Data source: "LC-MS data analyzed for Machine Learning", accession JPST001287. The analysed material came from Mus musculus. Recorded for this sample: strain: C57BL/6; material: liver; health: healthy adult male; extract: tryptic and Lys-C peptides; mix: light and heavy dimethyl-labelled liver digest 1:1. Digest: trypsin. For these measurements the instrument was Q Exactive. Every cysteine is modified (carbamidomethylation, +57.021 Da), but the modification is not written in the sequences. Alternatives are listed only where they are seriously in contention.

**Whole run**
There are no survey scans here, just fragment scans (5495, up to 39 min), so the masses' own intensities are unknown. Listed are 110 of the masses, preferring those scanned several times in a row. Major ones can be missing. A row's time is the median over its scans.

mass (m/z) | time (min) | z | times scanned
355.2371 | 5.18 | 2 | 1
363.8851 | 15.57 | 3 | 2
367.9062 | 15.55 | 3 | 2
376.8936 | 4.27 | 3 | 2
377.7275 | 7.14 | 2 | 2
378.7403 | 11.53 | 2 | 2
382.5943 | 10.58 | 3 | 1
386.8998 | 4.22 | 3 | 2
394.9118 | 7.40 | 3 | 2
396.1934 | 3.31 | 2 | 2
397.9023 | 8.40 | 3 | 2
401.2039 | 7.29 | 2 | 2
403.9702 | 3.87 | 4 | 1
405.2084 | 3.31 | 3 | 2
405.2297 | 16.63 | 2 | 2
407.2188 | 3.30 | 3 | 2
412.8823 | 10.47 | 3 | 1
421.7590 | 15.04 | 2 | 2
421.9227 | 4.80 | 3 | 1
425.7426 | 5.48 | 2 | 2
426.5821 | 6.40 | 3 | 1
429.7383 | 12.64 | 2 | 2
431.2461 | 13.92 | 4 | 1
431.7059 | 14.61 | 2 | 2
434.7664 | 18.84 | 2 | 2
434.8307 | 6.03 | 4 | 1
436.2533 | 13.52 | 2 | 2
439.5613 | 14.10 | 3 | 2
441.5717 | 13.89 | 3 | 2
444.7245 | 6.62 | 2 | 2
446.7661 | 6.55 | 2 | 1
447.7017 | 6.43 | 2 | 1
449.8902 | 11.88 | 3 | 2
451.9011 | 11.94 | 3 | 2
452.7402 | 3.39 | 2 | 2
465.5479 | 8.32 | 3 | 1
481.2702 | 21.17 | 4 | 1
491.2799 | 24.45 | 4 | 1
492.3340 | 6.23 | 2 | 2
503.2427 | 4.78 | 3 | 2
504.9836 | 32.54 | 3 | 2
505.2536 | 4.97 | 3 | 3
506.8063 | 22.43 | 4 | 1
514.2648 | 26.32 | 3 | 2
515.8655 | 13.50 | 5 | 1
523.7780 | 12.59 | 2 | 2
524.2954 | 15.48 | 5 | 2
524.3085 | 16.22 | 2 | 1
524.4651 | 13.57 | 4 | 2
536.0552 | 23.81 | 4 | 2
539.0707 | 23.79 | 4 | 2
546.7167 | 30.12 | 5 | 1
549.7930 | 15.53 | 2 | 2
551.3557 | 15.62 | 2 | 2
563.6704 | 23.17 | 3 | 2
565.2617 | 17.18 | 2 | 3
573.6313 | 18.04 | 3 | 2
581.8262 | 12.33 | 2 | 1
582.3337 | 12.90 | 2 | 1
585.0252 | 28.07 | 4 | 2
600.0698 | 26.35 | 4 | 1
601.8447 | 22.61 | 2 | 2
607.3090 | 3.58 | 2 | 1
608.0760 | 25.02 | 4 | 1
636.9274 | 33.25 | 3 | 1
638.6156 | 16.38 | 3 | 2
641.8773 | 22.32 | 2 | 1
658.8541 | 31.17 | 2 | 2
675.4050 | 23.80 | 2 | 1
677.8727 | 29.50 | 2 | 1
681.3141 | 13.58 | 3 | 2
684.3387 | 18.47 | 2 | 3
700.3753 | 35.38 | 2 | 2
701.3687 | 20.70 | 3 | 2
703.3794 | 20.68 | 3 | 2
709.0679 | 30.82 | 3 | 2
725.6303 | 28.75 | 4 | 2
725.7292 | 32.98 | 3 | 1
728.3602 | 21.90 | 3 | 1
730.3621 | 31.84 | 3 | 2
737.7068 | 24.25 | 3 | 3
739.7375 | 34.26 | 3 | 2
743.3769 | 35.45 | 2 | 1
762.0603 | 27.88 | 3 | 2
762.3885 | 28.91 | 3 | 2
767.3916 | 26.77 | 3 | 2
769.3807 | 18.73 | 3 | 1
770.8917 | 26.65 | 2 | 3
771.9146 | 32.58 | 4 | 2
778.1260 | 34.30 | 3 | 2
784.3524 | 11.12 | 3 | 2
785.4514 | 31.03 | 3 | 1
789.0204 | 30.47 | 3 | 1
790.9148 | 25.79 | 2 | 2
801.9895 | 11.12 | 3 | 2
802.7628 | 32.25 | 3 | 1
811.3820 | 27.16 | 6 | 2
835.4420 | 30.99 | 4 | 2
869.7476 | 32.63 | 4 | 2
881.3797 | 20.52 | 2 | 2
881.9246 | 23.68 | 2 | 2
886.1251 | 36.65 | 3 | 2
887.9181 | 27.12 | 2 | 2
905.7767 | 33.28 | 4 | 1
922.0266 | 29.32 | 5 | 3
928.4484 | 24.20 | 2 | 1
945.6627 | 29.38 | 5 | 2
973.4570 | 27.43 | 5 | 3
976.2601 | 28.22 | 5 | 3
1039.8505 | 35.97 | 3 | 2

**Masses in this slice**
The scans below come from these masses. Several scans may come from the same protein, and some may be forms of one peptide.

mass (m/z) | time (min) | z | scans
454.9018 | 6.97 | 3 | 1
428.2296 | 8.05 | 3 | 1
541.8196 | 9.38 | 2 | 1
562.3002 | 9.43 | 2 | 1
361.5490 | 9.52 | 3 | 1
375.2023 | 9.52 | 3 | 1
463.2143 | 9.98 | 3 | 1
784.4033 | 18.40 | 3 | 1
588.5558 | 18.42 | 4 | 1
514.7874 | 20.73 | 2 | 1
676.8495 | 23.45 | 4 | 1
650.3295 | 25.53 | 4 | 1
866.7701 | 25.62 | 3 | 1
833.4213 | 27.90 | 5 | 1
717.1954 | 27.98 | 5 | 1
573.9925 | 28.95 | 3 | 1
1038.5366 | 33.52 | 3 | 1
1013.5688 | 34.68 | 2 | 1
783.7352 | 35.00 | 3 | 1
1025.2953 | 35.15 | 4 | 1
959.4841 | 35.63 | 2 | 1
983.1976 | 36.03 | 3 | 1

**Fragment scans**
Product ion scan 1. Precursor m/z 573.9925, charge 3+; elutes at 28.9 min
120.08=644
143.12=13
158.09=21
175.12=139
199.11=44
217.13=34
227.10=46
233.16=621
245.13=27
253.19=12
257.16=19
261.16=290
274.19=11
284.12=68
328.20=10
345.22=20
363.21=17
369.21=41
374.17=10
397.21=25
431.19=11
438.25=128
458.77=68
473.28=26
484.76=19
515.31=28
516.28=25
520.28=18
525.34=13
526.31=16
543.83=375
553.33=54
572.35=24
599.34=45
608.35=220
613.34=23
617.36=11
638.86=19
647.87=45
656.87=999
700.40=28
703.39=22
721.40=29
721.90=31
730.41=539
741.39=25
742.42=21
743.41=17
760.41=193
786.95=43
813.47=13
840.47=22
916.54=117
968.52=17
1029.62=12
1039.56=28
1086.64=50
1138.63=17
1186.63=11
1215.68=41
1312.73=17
Hits:
1. FLFPEGIK[Dimethyl]GMVQAVR [90%]
Source protein: Cytosolic 10-formyltetrahydrofolate dehydrogenase (Aldh1l1, Q8R0Y6)
Peaks accounted for:
y12^2	656.87
imm. F	120.08
a2	233.16
y13^2	730.41
y10^2	543.83
b2	261.16
y11^2	608.35
y7	760.41
y1	175.12
y12^3	438.25
y8	916.54
y8^2	458.77
internal PEG	284.12
internal PEGIK[Dimethyl]	553.33
y10	1086.64
internal PE	227.10
y12-18^2	647.87
y11-18^2	599.34
internal PE-28	199.11
y14^2	786.95
y11	1215.68
internal FP-28	217.13
y13-17^2	721.90
y13-18^2	721.40
y9^2	515.31
internal FP	245.13
y4	473.28
internal PEGI	397.21
y5	572.35
y6	703.39
y1-17	158.09
y3	345.22
y2-17	257.16
y12	1312.73
y9	1029.62
internal FPEG	431.19
y2	274.19
internal FPE	374.17
y3-17	328.20

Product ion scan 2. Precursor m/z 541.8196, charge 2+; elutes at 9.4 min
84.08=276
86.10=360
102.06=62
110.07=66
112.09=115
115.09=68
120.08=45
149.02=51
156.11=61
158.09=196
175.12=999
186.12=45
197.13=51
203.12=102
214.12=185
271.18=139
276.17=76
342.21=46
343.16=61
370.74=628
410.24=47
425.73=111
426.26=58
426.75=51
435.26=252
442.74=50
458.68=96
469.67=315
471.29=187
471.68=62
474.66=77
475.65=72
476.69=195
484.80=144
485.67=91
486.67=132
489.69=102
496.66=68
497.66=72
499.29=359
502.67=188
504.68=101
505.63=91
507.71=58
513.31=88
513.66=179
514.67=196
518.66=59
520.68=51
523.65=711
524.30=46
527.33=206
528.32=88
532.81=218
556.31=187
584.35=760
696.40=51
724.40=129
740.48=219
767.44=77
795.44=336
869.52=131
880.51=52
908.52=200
Hits:
1. GGVEK[Dimethyl]GPAALR [90%]
Source protein: Arginase-1 (Arg1, Q61176)
Peaks accounted for:
y1	175.12
y6	584.35
y7^2	370.74
imm. L/I	86.10
b5	499.29
b9	795.44
y8^2	435.26
y7	740.48
precursor-18^2	532.81
y5	527.33
b10	908.52
y1-17	158.09
b6	556.31
a5	471.29
b3	214.12
y9^2	484.80
y2-17	271.18
y8	869.52
b8	724.40
imm. R-17	112.09
y10^2	513.31
a9	767.44
imm. E	102.06
b4	343.16
y8-18^2	426.26
y8-17^2	426.75
a8	696.40
y3-17	342.21
a3	186.12

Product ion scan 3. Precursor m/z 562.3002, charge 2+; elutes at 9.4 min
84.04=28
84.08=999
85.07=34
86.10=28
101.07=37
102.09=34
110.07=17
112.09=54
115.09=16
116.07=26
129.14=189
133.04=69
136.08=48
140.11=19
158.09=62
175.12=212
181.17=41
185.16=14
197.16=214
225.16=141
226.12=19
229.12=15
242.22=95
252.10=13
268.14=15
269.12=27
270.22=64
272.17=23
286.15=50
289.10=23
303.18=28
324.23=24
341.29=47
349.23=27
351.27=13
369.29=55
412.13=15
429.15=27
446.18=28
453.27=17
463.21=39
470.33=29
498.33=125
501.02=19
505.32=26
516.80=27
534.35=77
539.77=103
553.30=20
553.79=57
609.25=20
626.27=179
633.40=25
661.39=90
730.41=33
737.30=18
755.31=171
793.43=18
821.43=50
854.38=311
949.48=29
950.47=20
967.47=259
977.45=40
Hits:
1. [Dimethyl]-KLVEYCQR [55%]
2. K[Dimethyl]LVEYCQR [30%]
Localization is not certain.
Source protein: Cytosolic 10-formyltetrahydrofolate dehydrogenase (Aldh1l1, Q8R0Y6)
Fragments explained for the leading candidate:
imm. K-17	84.08
y6	854.38
y7	967.47
y1	175.12
a1	129.14
y4	626.27
y5	755.31
b4	498.33
a2	242.22
b5	661.39
imm. C(cam)	133.04
b2	270.22
y1-17	158.09
precursor-17^2	553.79
b3	369.29
imm. R-17	112.09
y2-17	286.15
b6	821.43
imm. Y	136.08
a3	341.29
y3	463.21
imm. Q	101.07
a4	470.33
b7	949.48
y2	303.18
y3-17	446.18
imm. E-18	84.04
imm. L/I	86.10
a5	633.40
internal CQ	289.10
y4-17	609.25
precursor-18^2	553.30
y5-18	737.30
a6	793.43
internal VE	229.12
b3-18	351.27

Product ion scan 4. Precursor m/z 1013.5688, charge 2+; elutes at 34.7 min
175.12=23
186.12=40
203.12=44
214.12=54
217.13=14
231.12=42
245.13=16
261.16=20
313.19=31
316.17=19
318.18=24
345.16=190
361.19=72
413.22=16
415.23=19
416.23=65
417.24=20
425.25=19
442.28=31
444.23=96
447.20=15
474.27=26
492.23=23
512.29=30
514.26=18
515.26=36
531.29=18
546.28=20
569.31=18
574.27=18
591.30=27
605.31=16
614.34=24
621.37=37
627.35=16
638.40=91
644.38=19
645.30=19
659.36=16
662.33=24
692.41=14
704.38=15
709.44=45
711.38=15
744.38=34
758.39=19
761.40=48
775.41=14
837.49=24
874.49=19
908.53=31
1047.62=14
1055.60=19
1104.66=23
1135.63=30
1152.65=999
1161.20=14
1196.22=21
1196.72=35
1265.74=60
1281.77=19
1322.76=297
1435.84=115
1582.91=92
Hits:
1. MVNVFLGIPFAQAPVGPLR [99%]
Source protein: Carboxylesterase 3B (Ces3b, Q8VCU1)
Peaks accounted for:
y11	1152.65
y13	1322.76
b3	345.16
y14	1435.84
b4	444.23
y15	1582.91
y6	638.40
internal NVF	361.19
a4	416.23
y12	1265.74
internal VN	214.12
b7	761.40
y7	709.44
a2	203.12
b2	231.12
internal VN-28	186.12
y6-17	621.37
internal PFAQA	515.26
b7-17	744.38
y4	442.28
internal VNV	313.19
y9	908.53
y11-17	1135.63
b5	591.30
internal NVFL	474.27
internal FLG	318.18
y8	837.49
y1	175.12
internal FL	261.16
b8	874.49
y4-17	425.25
internal GIPF	415.23
internal PFA	316.17
y10	1055.60
b5-17	574.27
internal PF	245.13
b6	704.38
internal PF-28	217.13
y7-17	692.41

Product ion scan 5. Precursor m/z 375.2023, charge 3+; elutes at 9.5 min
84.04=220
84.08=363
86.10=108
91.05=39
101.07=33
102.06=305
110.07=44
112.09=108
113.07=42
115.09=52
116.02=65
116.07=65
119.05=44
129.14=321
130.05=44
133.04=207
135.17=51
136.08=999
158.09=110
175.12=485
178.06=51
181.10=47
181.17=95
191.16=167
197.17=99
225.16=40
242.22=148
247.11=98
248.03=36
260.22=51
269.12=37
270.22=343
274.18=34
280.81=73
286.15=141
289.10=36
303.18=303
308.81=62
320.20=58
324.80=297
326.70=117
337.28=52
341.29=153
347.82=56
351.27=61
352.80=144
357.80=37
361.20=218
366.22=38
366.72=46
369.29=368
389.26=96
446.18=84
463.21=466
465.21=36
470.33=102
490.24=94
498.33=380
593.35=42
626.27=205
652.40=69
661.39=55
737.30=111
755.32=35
Hits:
1. K[Dimethyl]LVEYCQR [85%]
Source protein: Cytosolic 10-formyltetrahydrofolate dehydrogenase (Aldh1l1, Q8R0Y6)
Peaks accounted for:
imm. Y	136.08
y1	175.12
y3	463.21
b4	498.33
b3	369.29
b2	270.22
a1	129.14
imm. E	102.06
y2	303.18
imm. E-18	84.04
imm. C(cam)	133.04
y4	626.27
a3	341.29
a2	242.22
y2-17	286.15
y5-18	737.30
y1-17	158.09
imm. L/I	86.10
imm. R-17	112.09
a4	470.33
y3-17	446.18
b3-18	351.27
b5	661.39
internal CQ	289.10
y5	755.32
imm. Q	101.07

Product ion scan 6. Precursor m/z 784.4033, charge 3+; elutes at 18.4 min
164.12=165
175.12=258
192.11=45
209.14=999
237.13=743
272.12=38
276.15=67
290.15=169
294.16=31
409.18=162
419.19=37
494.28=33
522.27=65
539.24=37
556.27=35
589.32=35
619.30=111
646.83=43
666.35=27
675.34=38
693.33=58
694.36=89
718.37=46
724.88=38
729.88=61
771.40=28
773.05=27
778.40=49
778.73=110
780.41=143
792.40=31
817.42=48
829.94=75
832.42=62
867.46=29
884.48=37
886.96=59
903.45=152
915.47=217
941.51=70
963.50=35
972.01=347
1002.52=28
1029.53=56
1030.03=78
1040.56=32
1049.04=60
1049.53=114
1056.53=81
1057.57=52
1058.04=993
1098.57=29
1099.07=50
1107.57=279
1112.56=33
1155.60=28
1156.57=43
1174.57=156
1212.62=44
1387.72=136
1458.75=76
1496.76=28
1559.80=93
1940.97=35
Hits:
1. HVGDLGNVTAGK[Dimethyl]DGVANVSIEDR [75%]
Source protein: Superoxide dismutase [Cu-Zn] (Sod1, P08228), if the peptide is right
Peaks accounted for:
a2	209.14
y21^2	1058.04
b2	237.13
y19^2	972.01
y22^2	1107.57
y1	175.12
y18^2	915.47
y2	290.15
b4	409.18
y11	1174.57
y8	903.45
y15^2	780.41
y13	1387.72
y21-17^2	1049.53
y5	619.30
precursor-17^3	778.73
y15	1559.80
y13^2	694.36
y20^2+i	1030.03
y14	1458.75
y16^2	829.94
b3-18	276.15
b5	522.27
y7	832.42
y14^2	729.88
y21-18^2	1049.04
y17^2	886.96
b7	693.33
y20^2	1029.53
y22-18^2+i	1099.07
precursor-18^3	778.40
b17^2	817.42
y6	718.37
b13^2	646.83
b14^2	675.34
b15^2	724.88
internal VGD	272.12
y3	419.19
b12^2	589.32
y19-17^2	963.50
a5	494.28
b8	792.40
b3	294.16
y22-18^2	1098.57
y9	1002.52
y15-18^2	771.40

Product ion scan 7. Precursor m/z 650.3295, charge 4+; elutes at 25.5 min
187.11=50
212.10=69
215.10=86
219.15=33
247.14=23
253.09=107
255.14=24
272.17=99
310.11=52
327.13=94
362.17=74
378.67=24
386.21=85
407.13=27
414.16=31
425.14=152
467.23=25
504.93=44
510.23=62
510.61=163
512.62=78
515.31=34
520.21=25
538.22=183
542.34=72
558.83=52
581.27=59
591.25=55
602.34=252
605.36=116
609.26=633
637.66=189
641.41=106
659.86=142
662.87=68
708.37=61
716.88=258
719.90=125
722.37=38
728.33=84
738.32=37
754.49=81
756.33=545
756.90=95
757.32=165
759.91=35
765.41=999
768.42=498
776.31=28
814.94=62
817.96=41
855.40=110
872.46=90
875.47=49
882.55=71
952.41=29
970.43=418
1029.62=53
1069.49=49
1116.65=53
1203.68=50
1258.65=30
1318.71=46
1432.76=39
Hits:
1. DHGDLAFVDVPNDSSFQIVK[Dimethyl]NPR [90%]
Source protein: Arginase-1 (Arg1, Q61176)
Peaks accounted for:
y13^2	765.41
b6	609.26
b7	756.33
b9	970.43
y12^2	716.88
y10^2	602.34
b5	538.22
y13^3	510.61
b4	425.14
y11^2	659.86
b8	855.40
b2	253.09
y5	641.41
y2	272.17
y13-17^2	756.90
internal PND	327.13
y15^2	872.46
internal VD	215.10
y3	386.21
a7	728.33
y6	754.49
internal FVD	362.17
y4	542.34
y7	882.55
internal PN	212.10
a5	510.23
y14^2	814.94
y12-17^2	708.37
a6	581.27
b6-18	591.25
y8	1029.62
y9	1116.65
b3	310.11
y9^2	558.83
internal VD-28	187.11
y10	1203.68
b10	1069.49
y11	1318.71
y12	1432.76
b7-18	738.32
y8^2	515.31
internal FV-28	219.15
internal PNDS	414.16
b9-18	952.41
b4-18	407.13
b5-18	520.21
b7^2	378.67
y2-17	255.14
internal FV	247.14

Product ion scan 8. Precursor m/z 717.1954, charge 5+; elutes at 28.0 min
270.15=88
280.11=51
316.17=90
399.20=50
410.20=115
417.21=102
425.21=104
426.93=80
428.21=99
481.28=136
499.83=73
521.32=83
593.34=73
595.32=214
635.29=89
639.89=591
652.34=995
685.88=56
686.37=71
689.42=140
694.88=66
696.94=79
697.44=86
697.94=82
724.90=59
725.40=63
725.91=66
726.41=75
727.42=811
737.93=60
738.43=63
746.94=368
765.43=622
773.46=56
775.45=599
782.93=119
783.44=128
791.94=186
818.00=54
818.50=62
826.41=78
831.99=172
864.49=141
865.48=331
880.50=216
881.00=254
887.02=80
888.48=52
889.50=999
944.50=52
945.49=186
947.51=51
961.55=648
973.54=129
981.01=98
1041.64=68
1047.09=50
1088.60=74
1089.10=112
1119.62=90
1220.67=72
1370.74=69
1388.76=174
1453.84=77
Hits:
1. K[Dimethyl]K[Dimethyl]RPIHLSFDVDGLDPAFTPATGTPVLGGLSYR [70%]
2. [Dimethyl]-KK[Dimethyl]RPIHLSFDVDGLDPAFTPATGTPVLGGLSYR [5%]
Localization is not certain.
Source protein: Arginase-1 (Arg1, Q61176), if the peptide is right
Fragments explained for the leading candidate:
b15^2	889.50
y6	652.34
y9	961.55
y7	765.43
b13^2	775.45
b10^2	639.89
b12^2	746.94
b15-17^2	881.00
b15-18^2	880.50
y5	595.32
y14	1388.76
b14^2	831.99
y8	864.49
b11^2	689.42
y9^2	481.28
b17^2	973.54
b19-18^2+i	1089.10
y3	425.21
internal PAFT	417.21
internal PATGT	428.21
internal PAF	316.17
y11	1119.62
internal TPA	270.15
b10^3	426.93
b19-18^2	1088.60
b8-18^2	499.83
b15^3	593.34
y12	1220.67
y14-17^2	686.37
y14-18	1370.74
y14^2	694.88
b12-18^2+i	738.43
b12-18^2	737.93
y14-18^2	685.88
b18^2	1047.09

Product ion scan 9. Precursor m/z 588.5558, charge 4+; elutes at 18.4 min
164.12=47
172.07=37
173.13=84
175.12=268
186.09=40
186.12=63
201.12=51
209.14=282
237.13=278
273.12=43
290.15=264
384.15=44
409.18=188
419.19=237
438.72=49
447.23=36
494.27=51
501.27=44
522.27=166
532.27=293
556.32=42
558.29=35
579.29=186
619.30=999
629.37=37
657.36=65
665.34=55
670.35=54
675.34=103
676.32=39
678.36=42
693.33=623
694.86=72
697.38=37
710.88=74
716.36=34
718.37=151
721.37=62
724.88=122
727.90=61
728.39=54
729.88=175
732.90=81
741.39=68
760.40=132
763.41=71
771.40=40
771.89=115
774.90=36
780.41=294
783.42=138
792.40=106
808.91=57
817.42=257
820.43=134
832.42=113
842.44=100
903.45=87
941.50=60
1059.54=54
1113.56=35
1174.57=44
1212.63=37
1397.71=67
Hits:
1. HVGDLGNVTAGK[Dimethyl]DGVANVSIEDR [85%]
Source protein: Superoxide dismutase [Cu-Zn] (Sod1, P08228)
Peaks accounted for:
y5	619.30
b7	693.33
y15^2	780.41
y4	532.27
a2	209.14
b2	237.13
y1	175.12
y2	290.15
b17^2	817.42
y3	419.19
b4	409.18
b6	579.29
y14^2	729.88
b5	522.27
y6	718.37
b16^2	760.40
b15^2	724.88
y15-17^2	771.89
y7	832.42
b8	792.40
b14^2	675.34
y8	903.45
internal VT-28	173.13
y14-17^2	721.37
b17-17^2	808.91
a7	665.34
y10	1059.54
a5	494.27
internal VT	201.12
b9-17^2	438.72
y11	1174.57
y2-17	273.12
internal AN	186.09
y15-18^2	771.40
internal GN	172.07
b9^2	447.23
b15-17^2	716.36

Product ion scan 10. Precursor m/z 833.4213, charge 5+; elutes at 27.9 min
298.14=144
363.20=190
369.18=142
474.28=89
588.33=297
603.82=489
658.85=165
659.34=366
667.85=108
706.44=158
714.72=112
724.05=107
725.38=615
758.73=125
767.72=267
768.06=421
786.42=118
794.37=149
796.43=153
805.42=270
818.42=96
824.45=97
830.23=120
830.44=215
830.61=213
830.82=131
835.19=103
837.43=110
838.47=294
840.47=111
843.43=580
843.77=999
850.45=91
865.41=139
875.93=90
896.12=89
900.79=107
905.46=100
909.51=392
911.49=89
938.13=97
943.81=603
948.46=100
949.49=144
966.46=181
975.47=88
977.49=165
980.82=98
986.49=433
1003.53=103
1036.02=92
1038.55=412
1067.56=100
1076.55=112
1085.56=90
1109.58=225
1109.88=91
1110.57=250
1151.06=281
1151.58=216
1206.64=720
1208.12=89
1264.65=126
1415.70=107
Hits:
1. RPQPEEGATYEGIQK[Dimethyl]K[Dimethyl]ETAMINWDQPAEAIHNWIR [70%]
Source protein: Cytosolic 10-formyltetrahydrofolate dehydrogenase (Aldh1l1, Q8R0Y6), if the peptide is right
Peaks accounted for:
b22^3+i	843.77
y10	1206.64
y5	725.38
b24^3	943.81
b22^3	843.43
y10^2	603.82
b25^3	986.49
b20^3+i	768.06
y8	1038.55
y7	909.51
y11-17^2	659.34
y4	588.33
y6	838.47
b21^3	805.42
b20^3	767.72
y9+i	1110.57
y9	1109.58
y5^2	363.20
b9	966.46
y11-18^2	658.85
b7	794.37
internal PAE	298.14
b6^2	369.18
b8	865.41
b22^2	1264.65
b19-18^2	1076.55
y11^2	667.85
b19^3	724.05
b23^3	905.46
b9-18	948.46
y13^2	818.42
b19^2	1085.56
y3	474.28

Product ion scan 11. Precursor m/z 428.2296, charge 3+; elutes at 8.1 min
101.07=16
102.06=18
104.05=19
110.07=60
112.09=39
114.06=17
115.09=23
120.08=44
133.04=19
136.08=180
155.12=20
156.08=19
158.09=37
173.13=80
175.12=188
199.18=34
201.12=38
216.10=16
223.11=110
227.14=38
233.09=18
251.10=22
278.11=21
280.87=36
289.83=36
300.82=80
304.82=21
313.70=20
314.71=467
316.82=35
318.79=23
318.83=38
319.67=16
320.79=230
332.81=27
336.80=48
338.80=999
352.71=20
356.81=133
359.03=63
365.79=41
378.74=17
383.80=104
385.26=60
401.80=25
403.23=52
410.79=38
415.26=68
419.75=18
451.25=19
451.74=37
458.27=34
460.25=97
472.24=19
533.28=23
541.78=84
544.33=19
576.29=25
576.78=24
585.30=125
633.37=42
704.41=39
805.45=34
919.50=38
Hits:
1. LSYNTASNK[Dimethyl]TR [85%]
Source protein: Large ribosomal subunit protein eL34 (Rpl34, Q9D1R9)
Peaks accounted for:
y1	175.12
imm. Y	136.08
y10^2	585.30
y8^2	460.25
y9^2	541.78
a2	173.13
y7^2	403.23
y5	633.37
imm. R-17	112.09
y6	704.41
b2	201.12
y8	919.50
y1-17	158.09
y8-17^2	451.74
y7	805.45
y10-18^2	576.29
y10-17^2	576.78
y9-17^2	533.28
y6^2	352.71
y8-18^2	451.25

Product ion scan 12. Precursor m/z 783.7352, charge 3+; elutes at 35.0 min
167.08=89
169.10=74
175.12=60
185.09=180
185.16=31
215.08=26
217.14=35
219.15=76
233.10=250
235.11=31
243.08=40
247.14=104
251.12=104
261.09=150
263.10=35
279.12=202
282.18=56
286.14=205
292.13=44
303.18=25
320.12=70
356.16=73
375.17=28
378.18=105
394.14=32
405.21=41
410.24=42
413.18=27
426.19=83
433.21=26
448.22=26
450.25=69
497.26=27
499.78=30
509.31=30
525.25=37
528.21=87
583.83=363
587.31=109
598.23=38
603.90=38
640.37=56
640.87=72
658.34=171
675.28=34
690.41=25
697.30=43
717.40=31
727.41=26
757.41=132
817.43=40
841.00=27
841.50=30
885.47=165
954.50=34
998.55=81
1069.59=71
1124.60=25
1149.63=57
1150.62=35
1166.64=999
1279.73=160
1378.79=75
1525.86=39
Hits:
1. EMLGDFMFVIPALQVAHFQR [99%]
Source protein: Pyrethroid hydrolase Ces2a (Ces2a, Q8QZR3)
Peaks accounted for:
y10	1166.64
y10^2	583.83
a2	233.10
internal LGD	286.14
internal FM	279.12
y5	658.34
y7	885.47
y11	1279.73
b2	261.09
y6	757.41
y4	587.31
internal MFV	378.18
internal FV	247.14
internal FM-28	251.12
b5-18	528.21
internal FMF	426.19
y8	998.55
internal FV-28	219.15
y12	1378.79
internal PA	169.10
b3-18	356.16
y11^2+i	640.87
y9	1069.59
internal GDF	320.12
y3	450.25
y1	175.12
internal IPA	282.18
y11^2	640.37
internal PALQ	410.24
b2-18	243.08
y13	1525.86
internal FMFV	525.25
internal DF	263.10
b6-18	675.28
internal DFM	394.14
internal DF-28	235.11
y8^2	499.78
internal PALQV	509.31
b4-18	413.18
internal LGDF	433.21
y2	303.18

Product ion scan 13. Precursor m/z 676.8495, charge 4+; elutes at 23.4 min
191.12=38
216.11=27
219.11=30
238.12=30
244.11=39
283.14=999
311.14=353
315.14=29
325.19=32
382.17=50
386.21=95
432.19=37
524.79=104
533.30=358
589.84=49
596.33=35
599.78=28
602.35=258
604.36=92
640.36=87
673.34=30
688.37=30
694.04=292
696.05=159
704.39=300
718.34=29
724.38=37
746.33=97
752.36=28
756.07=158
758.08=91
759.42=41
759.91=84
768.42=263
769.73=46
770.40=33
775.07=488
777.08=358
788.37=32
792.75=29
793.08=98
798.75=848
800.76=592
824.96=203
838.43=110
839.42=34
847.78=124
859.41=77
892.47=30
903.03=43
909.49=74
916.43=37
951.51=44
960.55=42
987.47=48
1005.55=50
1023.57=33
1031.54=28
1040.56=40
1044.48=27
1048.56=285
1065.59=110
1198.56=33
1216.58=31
Hits:
1. YFAGWCDK[Dimethyl]IQGATIPINQARPNR [90%]
Source protein: Cytosolic 10-formyltetrahydrofolate dehydrogenase (Aldh1l1, Q8R0Y6)
Peaks accounted for:
a2	283.14
y21^3	798.75
y20^3	775.07
y9^2	533.30
b2	311.14
y13^2	704.39
y18^3	694.04
y9-17	1048.56
y14^2	768.42
y16^3	602.35
y15^2	824.96
y19^3	756.07
y22^3	847.78
y7-17	838.43
y9	1065.59
y9-17^2	524.79
y3	386.21
y11^2	640.36
y14-17^2	759.91
b3	382.17
y10^2	589.84
y8-17	951.51
y16^2	903.03
y17^2	960.55
y14-18^2	759.42
y18^2	1040.56
internal GW	244.11
internal FA-28	191.12
internal CDK[Dimethyl]	432.19
y6-17	724.38
y5-17	596.33
internal PIN	325.19
internal FA	219.11
internal AGW	315.14
internal GW-28	216.11

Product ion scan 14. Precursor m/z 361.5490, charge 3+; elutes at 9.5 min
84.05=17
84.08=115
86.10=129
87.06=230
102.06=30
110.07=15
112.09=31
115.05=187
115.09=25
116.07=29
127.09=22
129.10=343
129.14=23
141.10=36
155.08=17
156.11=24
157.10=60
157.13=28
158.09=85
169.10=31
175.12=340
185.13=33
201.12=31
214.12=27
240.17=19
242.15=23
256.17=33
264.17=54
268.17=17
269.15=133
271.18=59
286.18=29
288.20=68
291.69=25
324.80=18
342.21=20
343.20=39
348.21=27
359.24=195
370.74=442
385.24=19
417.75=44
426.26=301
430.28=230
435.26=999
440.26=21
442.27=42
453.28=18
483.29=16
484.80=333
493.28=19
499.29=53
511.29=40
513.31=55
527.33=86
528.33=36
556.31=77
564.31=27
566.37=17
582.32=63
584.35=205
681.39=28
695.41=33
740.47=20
The same neutral mass as scan 2, at another charge and at about the same time. Recurring here: that scan's y1, y5, y6, y7, y7^2, y8^2, y9^2 and y10^2.
Hits:
1. GGVEK[Dimethyl]GPAALR [90%]
Source protein: Arginase-1 (Arg1, Q61176)
Peaks accounted for:
y8^2	435.26
y7^2	370.74
internal GV-28	129.10
y1	175.12
y9^2	484.80
y8-18^2	426.26
a2	87.06
y4	430.28
y6	584.35
y3	359.24
b2	115.05
imm. L/I	86.10
y5	527.33
y1-17	158.09
b6	556.31
y2	288.20
internal GV	157.10
y2-17	271.18
y10^2	513.31
y5^2	264.17
b5	499.29
internal GVEK[Dimethyl]	442.27
internal EK[Dimethyl]G	343.20
internal PA-28	141.10
internal AL	185.13
internal AAL	256.17
imm. R-17	112.09
internal PA	169.10
imm. E	102.06
internal EK[Dimethyl]	286.18
internal AL-28	157.13
b3	214.12
internal GP-28	127.09
y7	740.47
y3-17	342.21
internal VEK[Dimethyl]	385.24
internal GP	155.08
internal EK[Dimethyl]-18	268.17
imm. E-18	84.05

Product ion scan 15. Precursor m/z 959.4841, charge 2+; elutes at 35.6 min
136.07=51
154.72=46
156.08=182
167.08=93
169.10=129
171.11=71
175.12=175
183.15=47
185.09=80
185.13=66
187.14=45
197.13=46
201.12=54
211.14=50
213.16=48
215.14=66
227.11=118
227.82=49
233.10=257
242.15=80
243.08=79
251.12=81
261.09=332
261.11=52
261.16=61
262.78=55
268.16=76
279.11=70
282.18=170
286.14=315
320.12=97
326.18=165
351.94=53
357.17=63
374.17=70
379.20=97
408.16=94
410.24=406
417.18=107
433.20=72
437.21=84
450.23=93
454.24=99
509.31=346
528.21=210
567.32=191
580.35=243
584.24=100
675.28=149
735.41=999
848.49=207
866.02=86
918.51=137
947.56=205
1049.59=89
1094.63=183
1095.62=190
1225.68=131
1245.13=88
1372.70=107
Compared with scan 12, this peptide measures about 431.23 Da lighter. Shared peaks include scan 12's b2. Shifted by that mass: scan 12's y4 to 156.08 (y1 here), y5 to 227.11 (y2 here), y6 to 326.18 (y3 here), y7 to 454.24 (y4 here), y8 to 567.32 (y5 here).
Hits:
1. EMLGDFMFVIPALQVAH [99%]
Source protein: Pyrethroid hydrolase Ces2a (Ces2a, Q8QZR3)
Peaks accounted for:
y7	735.41
internal PALQ	410.24
internal PALQV	509.31
b2	261.09
internal LGD	286.14
a2	233.10
internal PALQVA	580.35
b5-18	528.21
y8	848.49
y9	947.56
y5	567.32
y10	1094.63
y1	156.08
internal IPA	282.18
y3	326.18
b6-18	675.28
y11	1225.68
internal PA	169.10
y2	227.11
internal MLGD	417.18
y4	454.24
internal GDF	320.12
y4-17	437.21
internal FM-28	251.12
internal LQ	242.15
b2-18	243.08
internal LG	171.11
b3	374.17
internal FM	279.11
internal AL	185.13
internal IP	211.14
internal VI	213.16
internal IP-28	183.15

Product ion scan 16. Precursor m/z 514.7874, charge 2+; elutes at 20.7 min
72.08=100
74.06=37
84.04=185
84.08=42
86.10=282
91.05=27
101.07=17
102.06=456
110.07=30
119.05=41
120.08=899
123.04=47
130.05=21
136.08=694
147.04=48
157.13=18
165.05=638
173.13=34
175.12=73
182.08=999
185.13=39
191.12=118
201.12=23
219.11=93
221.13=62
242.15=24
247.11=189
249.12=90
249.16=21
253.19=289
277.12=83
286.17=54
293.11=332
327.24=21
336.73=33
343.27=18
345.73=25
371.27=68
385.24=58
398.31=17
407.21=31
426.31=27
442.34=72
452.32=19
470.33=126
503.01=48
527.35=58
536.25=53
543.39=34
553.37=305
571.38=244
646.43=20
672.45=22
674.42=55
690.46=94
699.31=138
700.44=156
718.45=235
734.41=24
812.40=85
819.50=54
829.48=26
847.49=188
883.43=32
Hits:
1. IK[Dimethyl]TVTFEY [85%]
Source protein: Cytosolic 10-formyltetrahydrofolate dehydrogenase (Aldh1l1, Q8R0Y6)
Peaks accounted for:
y1	182.08
imm. F	120.08
imm. Y	136.08
imm. E	102.06
y2-18	293.11
b5-18	553.37
b2-17	253.19
imm. L/I	86.10
b5	571.38
b6	718.45
b7	847.49
imm. E-18	84.04
b6-18	700.44
b4	470.33
imm. V	72.08
a6	690.46
internal TF	249.12
internal FE	277.12
a4	442.34
b3	371.27
internal TF-28	221.13
a7	819.50
imm. T	74.06
a5	543.39
internal TV-28	173.13
b7-18	829.48
internal TV	201.12
b4-18	452.32
a3	343.27

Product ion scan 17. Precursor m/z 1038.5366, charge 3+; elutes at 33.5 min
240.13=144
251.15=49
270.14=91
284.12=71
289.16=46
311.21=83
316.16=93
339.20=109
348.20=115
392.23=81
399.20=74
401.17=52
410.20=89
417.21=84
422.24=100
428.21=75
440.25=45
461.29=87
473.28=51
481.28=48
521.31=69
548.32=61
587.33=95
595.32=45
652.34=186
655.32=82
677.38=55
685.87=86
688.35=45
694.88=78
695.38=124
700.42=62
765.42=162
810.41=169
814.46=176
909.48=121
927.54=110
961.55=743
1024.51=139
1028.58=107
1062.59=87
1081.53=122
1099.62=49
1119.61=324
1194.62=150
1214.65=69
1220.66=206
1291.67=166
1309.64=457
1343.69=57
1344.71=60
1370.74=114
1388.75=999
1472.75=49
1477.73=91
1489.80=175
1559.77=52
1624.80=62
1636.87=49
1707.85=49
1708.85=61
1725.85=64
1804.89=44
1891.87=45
Hits:
1. PIHLSFDVDGLDPAFTPATGTPVLGGLSYR [99%]
Source protein: Arginase-1 (Arg1, Q61176)
Peaks accounted for:
y14	1388.75
y9	961.55
b12	1309.64
y11	1119.61
y12	1220.66
y6	652.34
y15	1489.80
b7	810.41
y7	765.42
b11	1194.62
b9	1024.51
b6	695.38
b10	1081.53
b8	909.48
b3	348.20
y14-18	1370.74
internal PAF	316.16
internal TPA	270.14
b14	1477.73
y10	1062.59
b4	461.29
y14-18^2	685.87
internal PAFT	417.21
b12^2	655.32
y14^2	694.88
internal PATGT	428.21
internal DPA	284.12
b16	1725.85
b15	1624.80
b5	548.32
b16-18+i	1708.85
b6-18	677.38
internal DGLD	401.17
b16-18	1707.85
y16	1636.87
internal IH	251.15
y9^2	481.28
y5-18^2	289.16
y5	595.32
b17-18	1804.89

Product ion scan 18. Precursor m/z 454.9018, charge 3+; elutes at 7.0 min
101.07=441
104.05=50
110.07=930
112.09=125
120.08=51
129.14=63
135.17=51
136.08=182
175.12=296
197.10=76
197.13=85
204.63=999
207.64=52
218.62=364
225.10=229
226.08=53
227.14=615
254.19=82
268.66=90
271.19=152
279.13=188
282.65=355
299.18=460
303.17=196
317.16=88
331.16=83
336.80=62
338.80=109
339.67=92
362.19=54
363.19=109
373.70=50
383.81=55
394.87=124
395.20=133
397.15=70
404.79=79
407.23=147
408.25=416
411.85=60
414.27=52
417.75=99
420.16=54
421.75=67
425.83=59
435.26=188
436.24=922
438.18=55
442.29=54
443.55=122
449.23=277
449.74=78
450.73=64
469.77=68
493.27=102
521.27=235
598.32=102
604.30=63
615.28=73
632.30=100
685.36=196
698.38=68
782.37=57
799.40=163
Hits:
1. R[Dimethyl]GGHQNSYK[Dimethyl]PY [85%]
Source protein: Heterogeneous nuclear ribonucleoprotein D0 (Hnrnpd, Q60668)
Peaks accounted for:
imm. H	110.07
b4	436.24
b3	299.18
imm. Q	101.07
a4	408.25
b4^2	218.62
b5^2	282.65
precursor-17^3	449.23
internal NSYK[Dimethyl]	521.27
y5	685.36
y2	279.13
y3	435.26
imm. Y	136.08
y6	799.40
a3	271.19
internal SYK[Dimethyl]	407.23
y4	598.32
b6^2	339.67
b6-17^2	331.16
internal K[Dimethyl]P	254.19
y6-17	782.37

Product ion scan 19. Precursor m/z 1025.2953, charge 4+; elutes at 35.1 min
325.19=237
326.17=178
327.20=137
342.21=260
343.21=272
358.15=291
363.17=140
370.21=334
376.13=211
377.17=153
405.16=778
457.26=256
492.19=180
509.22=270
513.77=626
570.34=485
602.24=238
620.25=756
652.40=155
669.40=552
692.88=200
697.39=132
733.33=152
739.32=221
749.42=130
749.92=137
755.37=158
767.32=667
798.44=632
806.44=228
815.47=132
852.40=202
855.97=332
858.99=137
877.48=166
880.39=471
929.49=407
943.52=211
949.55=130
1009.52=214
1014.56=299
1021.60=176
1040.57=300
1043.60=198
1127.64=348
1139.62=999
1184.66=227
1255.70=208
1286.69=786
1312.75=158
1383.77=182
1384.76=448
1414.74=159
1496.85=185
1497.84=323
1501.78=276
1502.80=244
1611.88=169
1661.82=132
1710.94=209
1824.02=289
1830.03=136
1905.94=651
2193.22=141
Hits:
1. GQALPEVVAK[Dimethyl]YQALGAELNVLPFCSQFIPMEVINAPR [80%]
Source protein: Cytosolic 10-formyltetrahydrofolate dehydrogenase (Aldh1l1, Q8R0Y6), if the peptide is right
Peaks accounted for:
y10	1139.62
y11	1286.69
internal PFC	405.16
internal PFCSQ	620.25
internal PFCSQF	767.32
y16	1905.94
y7	798.44
y9^2	513.77
y6	669.40
y5	570.34
y8	929.49
b4	370.21
b20^2	1040.57
y13	1501.78
y3	343.21
a4	342.21
b11	1184.66
y9-17	1009.52
internal CSQ	376.13
b14	1496.85
b13	1383.77
internal PFCS	492.19
internal PEV	326.17
b10	1021.60
b17^2	877.48
y12	1414.74
internal PEVVAK[Dimethyl]	652.40
b21	2193.22
internal YQA	363.17
internal LNV	327.20
y14	1661.82

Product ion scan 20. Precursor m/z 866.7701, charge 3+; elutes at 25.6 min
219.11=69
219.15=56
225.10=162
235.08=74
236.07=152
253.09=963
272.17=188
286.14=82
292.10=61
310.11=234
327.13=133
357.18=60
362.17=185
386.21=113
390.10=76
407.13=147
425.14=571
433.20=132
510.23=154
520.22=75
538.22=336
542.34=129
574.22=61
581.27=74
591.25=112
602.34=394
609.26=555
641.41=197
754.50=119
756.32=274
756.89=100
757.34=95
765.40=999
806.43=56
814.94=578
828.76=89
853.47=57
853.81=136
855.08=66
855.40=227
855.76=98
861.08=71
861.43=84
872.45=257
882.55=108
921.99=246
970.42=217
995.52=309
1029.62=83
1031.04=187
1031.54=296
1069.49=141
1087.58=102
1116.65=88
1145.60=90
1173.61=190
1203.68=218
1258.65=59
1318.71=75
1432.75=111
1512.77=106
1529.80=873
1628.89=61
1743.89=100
The same neutral mass as scan 7, in a different charge state and at about the same time. Recurring here: scan 7's y9, y10, y10^2, y11, y12, y13^2, y14^2 and y15^2.
Hits:
1. DHGDLAFVDVPNDSSFQIVK[Dimethyl]NPR [90%]
Source protein: Arginase-1 (Arg1, Q61176)
Peaks accounted for:
y13^2	765.40
b2	253.09
y13	1529.80
y14^2	814.94
b4	425.14
b6	609.26
y10^2	602.34
b5	538.22
y17^2	995.52
y18^2+i	1031.54
b7	756.32
y15^2	872.45
y16^2	921.99
b3	310.11
b8	855.40
y10	1203.68
b9	970.42
y5	641.41
y21^2	1173.61
y2	272.17
y18^2	1031.04
internal FVD	362.17
a2	225.10
a5	510.23
b4-18	407.13
b10	1069.49
internal PND	327.13
internal AFVD	433.20
y4	542.34
y6	754.50
y3	386.21
b6-18	591.25
y12	1432.75
y7	882.55
y13-17	1512.77
y19^2	1087.58
y13-17^2	756.89
y15	1743.89
y9	1116.65
y8	1029.62
internal GDL	286.14
b5-18	520.22
y11	1318.71
b2-18	235.08
a6	581.27
precursor-17^3	861.08
internal AF	219.11
b3-18	292.10
internal GDLA	357.18
y14-17^2	806.43

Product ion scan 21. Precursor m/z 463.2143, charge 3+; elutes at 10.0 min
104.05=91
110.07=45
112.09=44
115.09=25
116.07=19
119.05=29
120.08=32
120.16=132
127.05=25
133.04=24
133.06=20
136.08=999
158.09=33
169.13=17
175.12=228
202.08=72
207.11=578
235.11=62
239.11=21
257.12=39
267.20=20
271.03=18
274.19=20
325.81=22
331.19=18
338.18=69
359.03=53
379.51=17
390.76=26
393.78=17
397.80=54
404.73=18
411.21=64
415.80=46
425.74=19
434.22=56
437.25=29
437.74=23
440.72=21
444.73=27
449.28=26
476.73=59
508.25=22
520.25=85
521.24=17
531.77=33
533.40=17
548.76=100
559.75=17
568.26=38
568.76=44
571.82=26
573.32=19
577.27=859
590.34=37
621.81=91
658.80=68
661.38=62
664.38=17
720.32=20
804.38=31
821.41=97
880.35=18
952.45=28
Hits:
1. AYGGSMCAK[Dimethyl]CVR [90%]
Source protein: Large ribosomal subunit protein eL34 (Rpl34, Q9D1R9)
Peaks accounted for:
imm. Y	136.08
y10^2	577.27
a2	207.11
y1	175.12
y9^2	548.76
y6	821.41
imm. M	104.05
y8^2	520.25
internal GGS	202.08
y11^2	658.80
y6^2	411.21
b2	235.11
y5	661.38
y7^2	476.73
y3	434.22
y10-17^2	568.76
imm. R-17	112.09
y10-18^2	568.26
y4	590.34
y1-17	158.09
y6-17	804.38
y7	952.45
imm. C(cam)	133.04
y2	274.19
y4-17	573.32
y5^2	331.19

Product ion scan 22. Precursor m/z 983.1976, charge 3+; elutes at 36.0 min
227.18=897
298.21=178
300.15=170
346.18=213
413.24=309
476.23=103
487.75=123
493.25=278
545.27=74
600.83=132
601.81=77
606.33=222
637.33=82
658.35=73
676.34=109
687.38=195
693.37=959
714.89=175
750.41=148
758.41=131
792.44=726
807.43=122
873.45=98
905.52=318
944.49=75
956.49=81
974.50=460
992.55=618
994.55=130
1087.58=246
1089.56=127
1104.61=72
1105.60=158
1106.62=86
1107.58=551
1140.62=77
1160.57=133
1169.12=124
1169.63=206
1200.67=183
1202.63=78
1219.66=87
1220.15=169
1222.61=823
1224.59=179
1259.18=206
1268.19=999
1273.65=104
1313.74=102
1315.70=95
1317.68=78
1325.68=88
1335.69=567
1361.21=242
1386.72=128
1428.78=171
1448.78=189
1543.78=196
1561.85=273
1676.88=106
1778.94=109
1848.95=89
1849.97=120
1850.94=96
Hits:
1. LLADPTGAFGK[Dimethyl]ATDLLLDDSLVSLFGNR [80%]
Source protein: Peroxiredoxin-5, mitochondrial (Prdx5, P99029), if the peptide is right
Peaks accounted for:
y24^2	1268.19
y6	693.37
b2	227.18
y11	1222.61
y7	792.44
y9	992.55
y12	1335.69
y10	1107.58
y8	905.52
b4	413.24
y4	493.25
y14	1561.85
y26^2	1361.21
y5	606.33
y3	346.18
y22^2+i	1169.63
y24-18^2	1259.18
y13	1448.78
b3	298.21
internal LAD	300.15
y23^2+i	1220.15
b15^2	750.41
y18-17^2	994.55
b14	1386.72
y10-18	1089.56
y22^2	1169.12
y17+i	1849.97
y6-17	676.34
y15	1676.88
y4-17	476.23
y17	1848.95
y25^2	1325.68
y23^2	1219.66
y12-18	1317.68
y21^2	1140.62

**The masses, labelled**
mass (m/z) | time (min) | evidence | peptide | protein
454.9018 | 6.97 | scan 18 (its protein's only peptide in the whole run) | R[Dimethyl]GGHQNSYK[Dimethyl]PY | Hnrnpd (rests on one peptide)
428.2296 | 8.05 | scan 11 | LSYNTASNK[Dimethyl]TR | Rpl34
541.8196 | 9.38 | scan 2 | GGVEK[Dimethyl]GPAALR | Arg1
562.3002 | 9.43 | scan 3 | [Dimethyl]-KLVEYCQR (site uncertain) | Aldh1l1
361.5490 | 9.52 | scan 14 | GGVEK[Dimethyl]GPAALR | Arg1
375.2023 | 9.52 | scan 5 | K[Dimethyl]LVEYCQR | Aldh1l1
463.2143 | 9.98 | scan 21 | AYGGSMCAK[Dimethyl]CVR | Rpl34
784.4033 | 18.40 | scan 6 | HVGDLGNVTAGK[Dimethyl]DGVANVSIEDR (uncertain) | Sod1, if the peptide is right
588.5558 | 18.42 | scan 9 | HVGDLGNVTAGK[Dimethyl]DGVANVSIEDR | Sod1
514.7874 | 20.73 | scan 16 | IK[Dimethyl]TVTFEY | Aldh1l1
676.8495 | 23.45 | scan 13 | YFAGWCDK[Dimethyl]IQGATIPINQARPNR | Aldh1l1
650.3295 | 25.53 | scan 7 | DHGDLAFVDVPNDSSFQIVK[Dimethyl]NPR | Arg1
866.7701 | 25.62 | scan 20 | DHGDLAFVDVPNDSSFQIVK[Dimethyl]NPR | Arg1
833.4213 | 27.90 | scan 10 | RPQPEEGATYEGIQK[Dimethyl]K[Dimethyl]ETAMINWDQPAEAIHNWIR (uncertain) | Aldh1l1, if the peptide is right
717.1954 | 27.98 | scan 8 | K[Dimethyl]K[Dimethyl]RPIHLSFDVDGLDPAFTPATGTPVLGGLSYR (uncertain) | Arg1, if the peptide is right
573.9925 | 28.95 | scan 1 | FLFPEGIK[Dimethyl]GMVQAVR | Aldh1l1
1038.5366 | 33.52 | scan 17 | PIHLSFDVDGLDPAFTPATGTPVLGGLSYR | Arg1
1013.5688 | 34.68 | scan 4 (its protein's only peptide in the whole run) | MVNVFLGIPFAQAPVGPLR | Ces3b (rests on one peptide)
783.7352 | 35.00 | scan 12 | EMLGDFMFVIPALQVAHFQR | Ces2a
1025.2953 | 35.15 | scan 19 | GQALPEVVAK[Dimethyl]YQALGAELNVLPFCSQFIPMEVINAPR (uncertain) | Aldh1l1, if the peptide is right
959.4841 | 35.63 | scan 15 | EMLGDFMFVIPALQVAH | Ces2a
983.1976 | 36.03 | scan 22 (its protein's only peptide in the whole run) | LLADPTGAFGK[Dimethyl]ATDLLLDDSLVSLFGNR (uncertain) | Prdx5, if the peptide is right (rests on one peptide)

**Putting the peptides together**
- Scans 1, 3, 5, 13 and 16: 4 peptides of Cytosolic 10-formyltetrahydrofolate dehydrogenase (Aldh1l1, Q8R0Y6). These scans cover residues 167-181, 532-554, 757-764 and 895-902 of its 902 residues. Scans 10 and 19 may belong here too.
- Scans 2, 7, 14, 17 and 20: 3 peptides of Arginase-1 (Arg1, Q61176). These scans cover residues 22-32, 49-71 and 226-255 of its 323 residues. Scan 8 may belong here too.
- Scans 11 and 21: 2 peptides of Large ribosomal subunit protein eL34 (Rpl34, Q9D1R9). These scans cover residues 11-21 and 77-88 of its 117 residues.
- Scans 12 and 15: 2 peptides of Pyrethroid hydrolase Ces2a (Ces2a, Q8QZR3). These scans cover residues 408-427 of its 558 residues.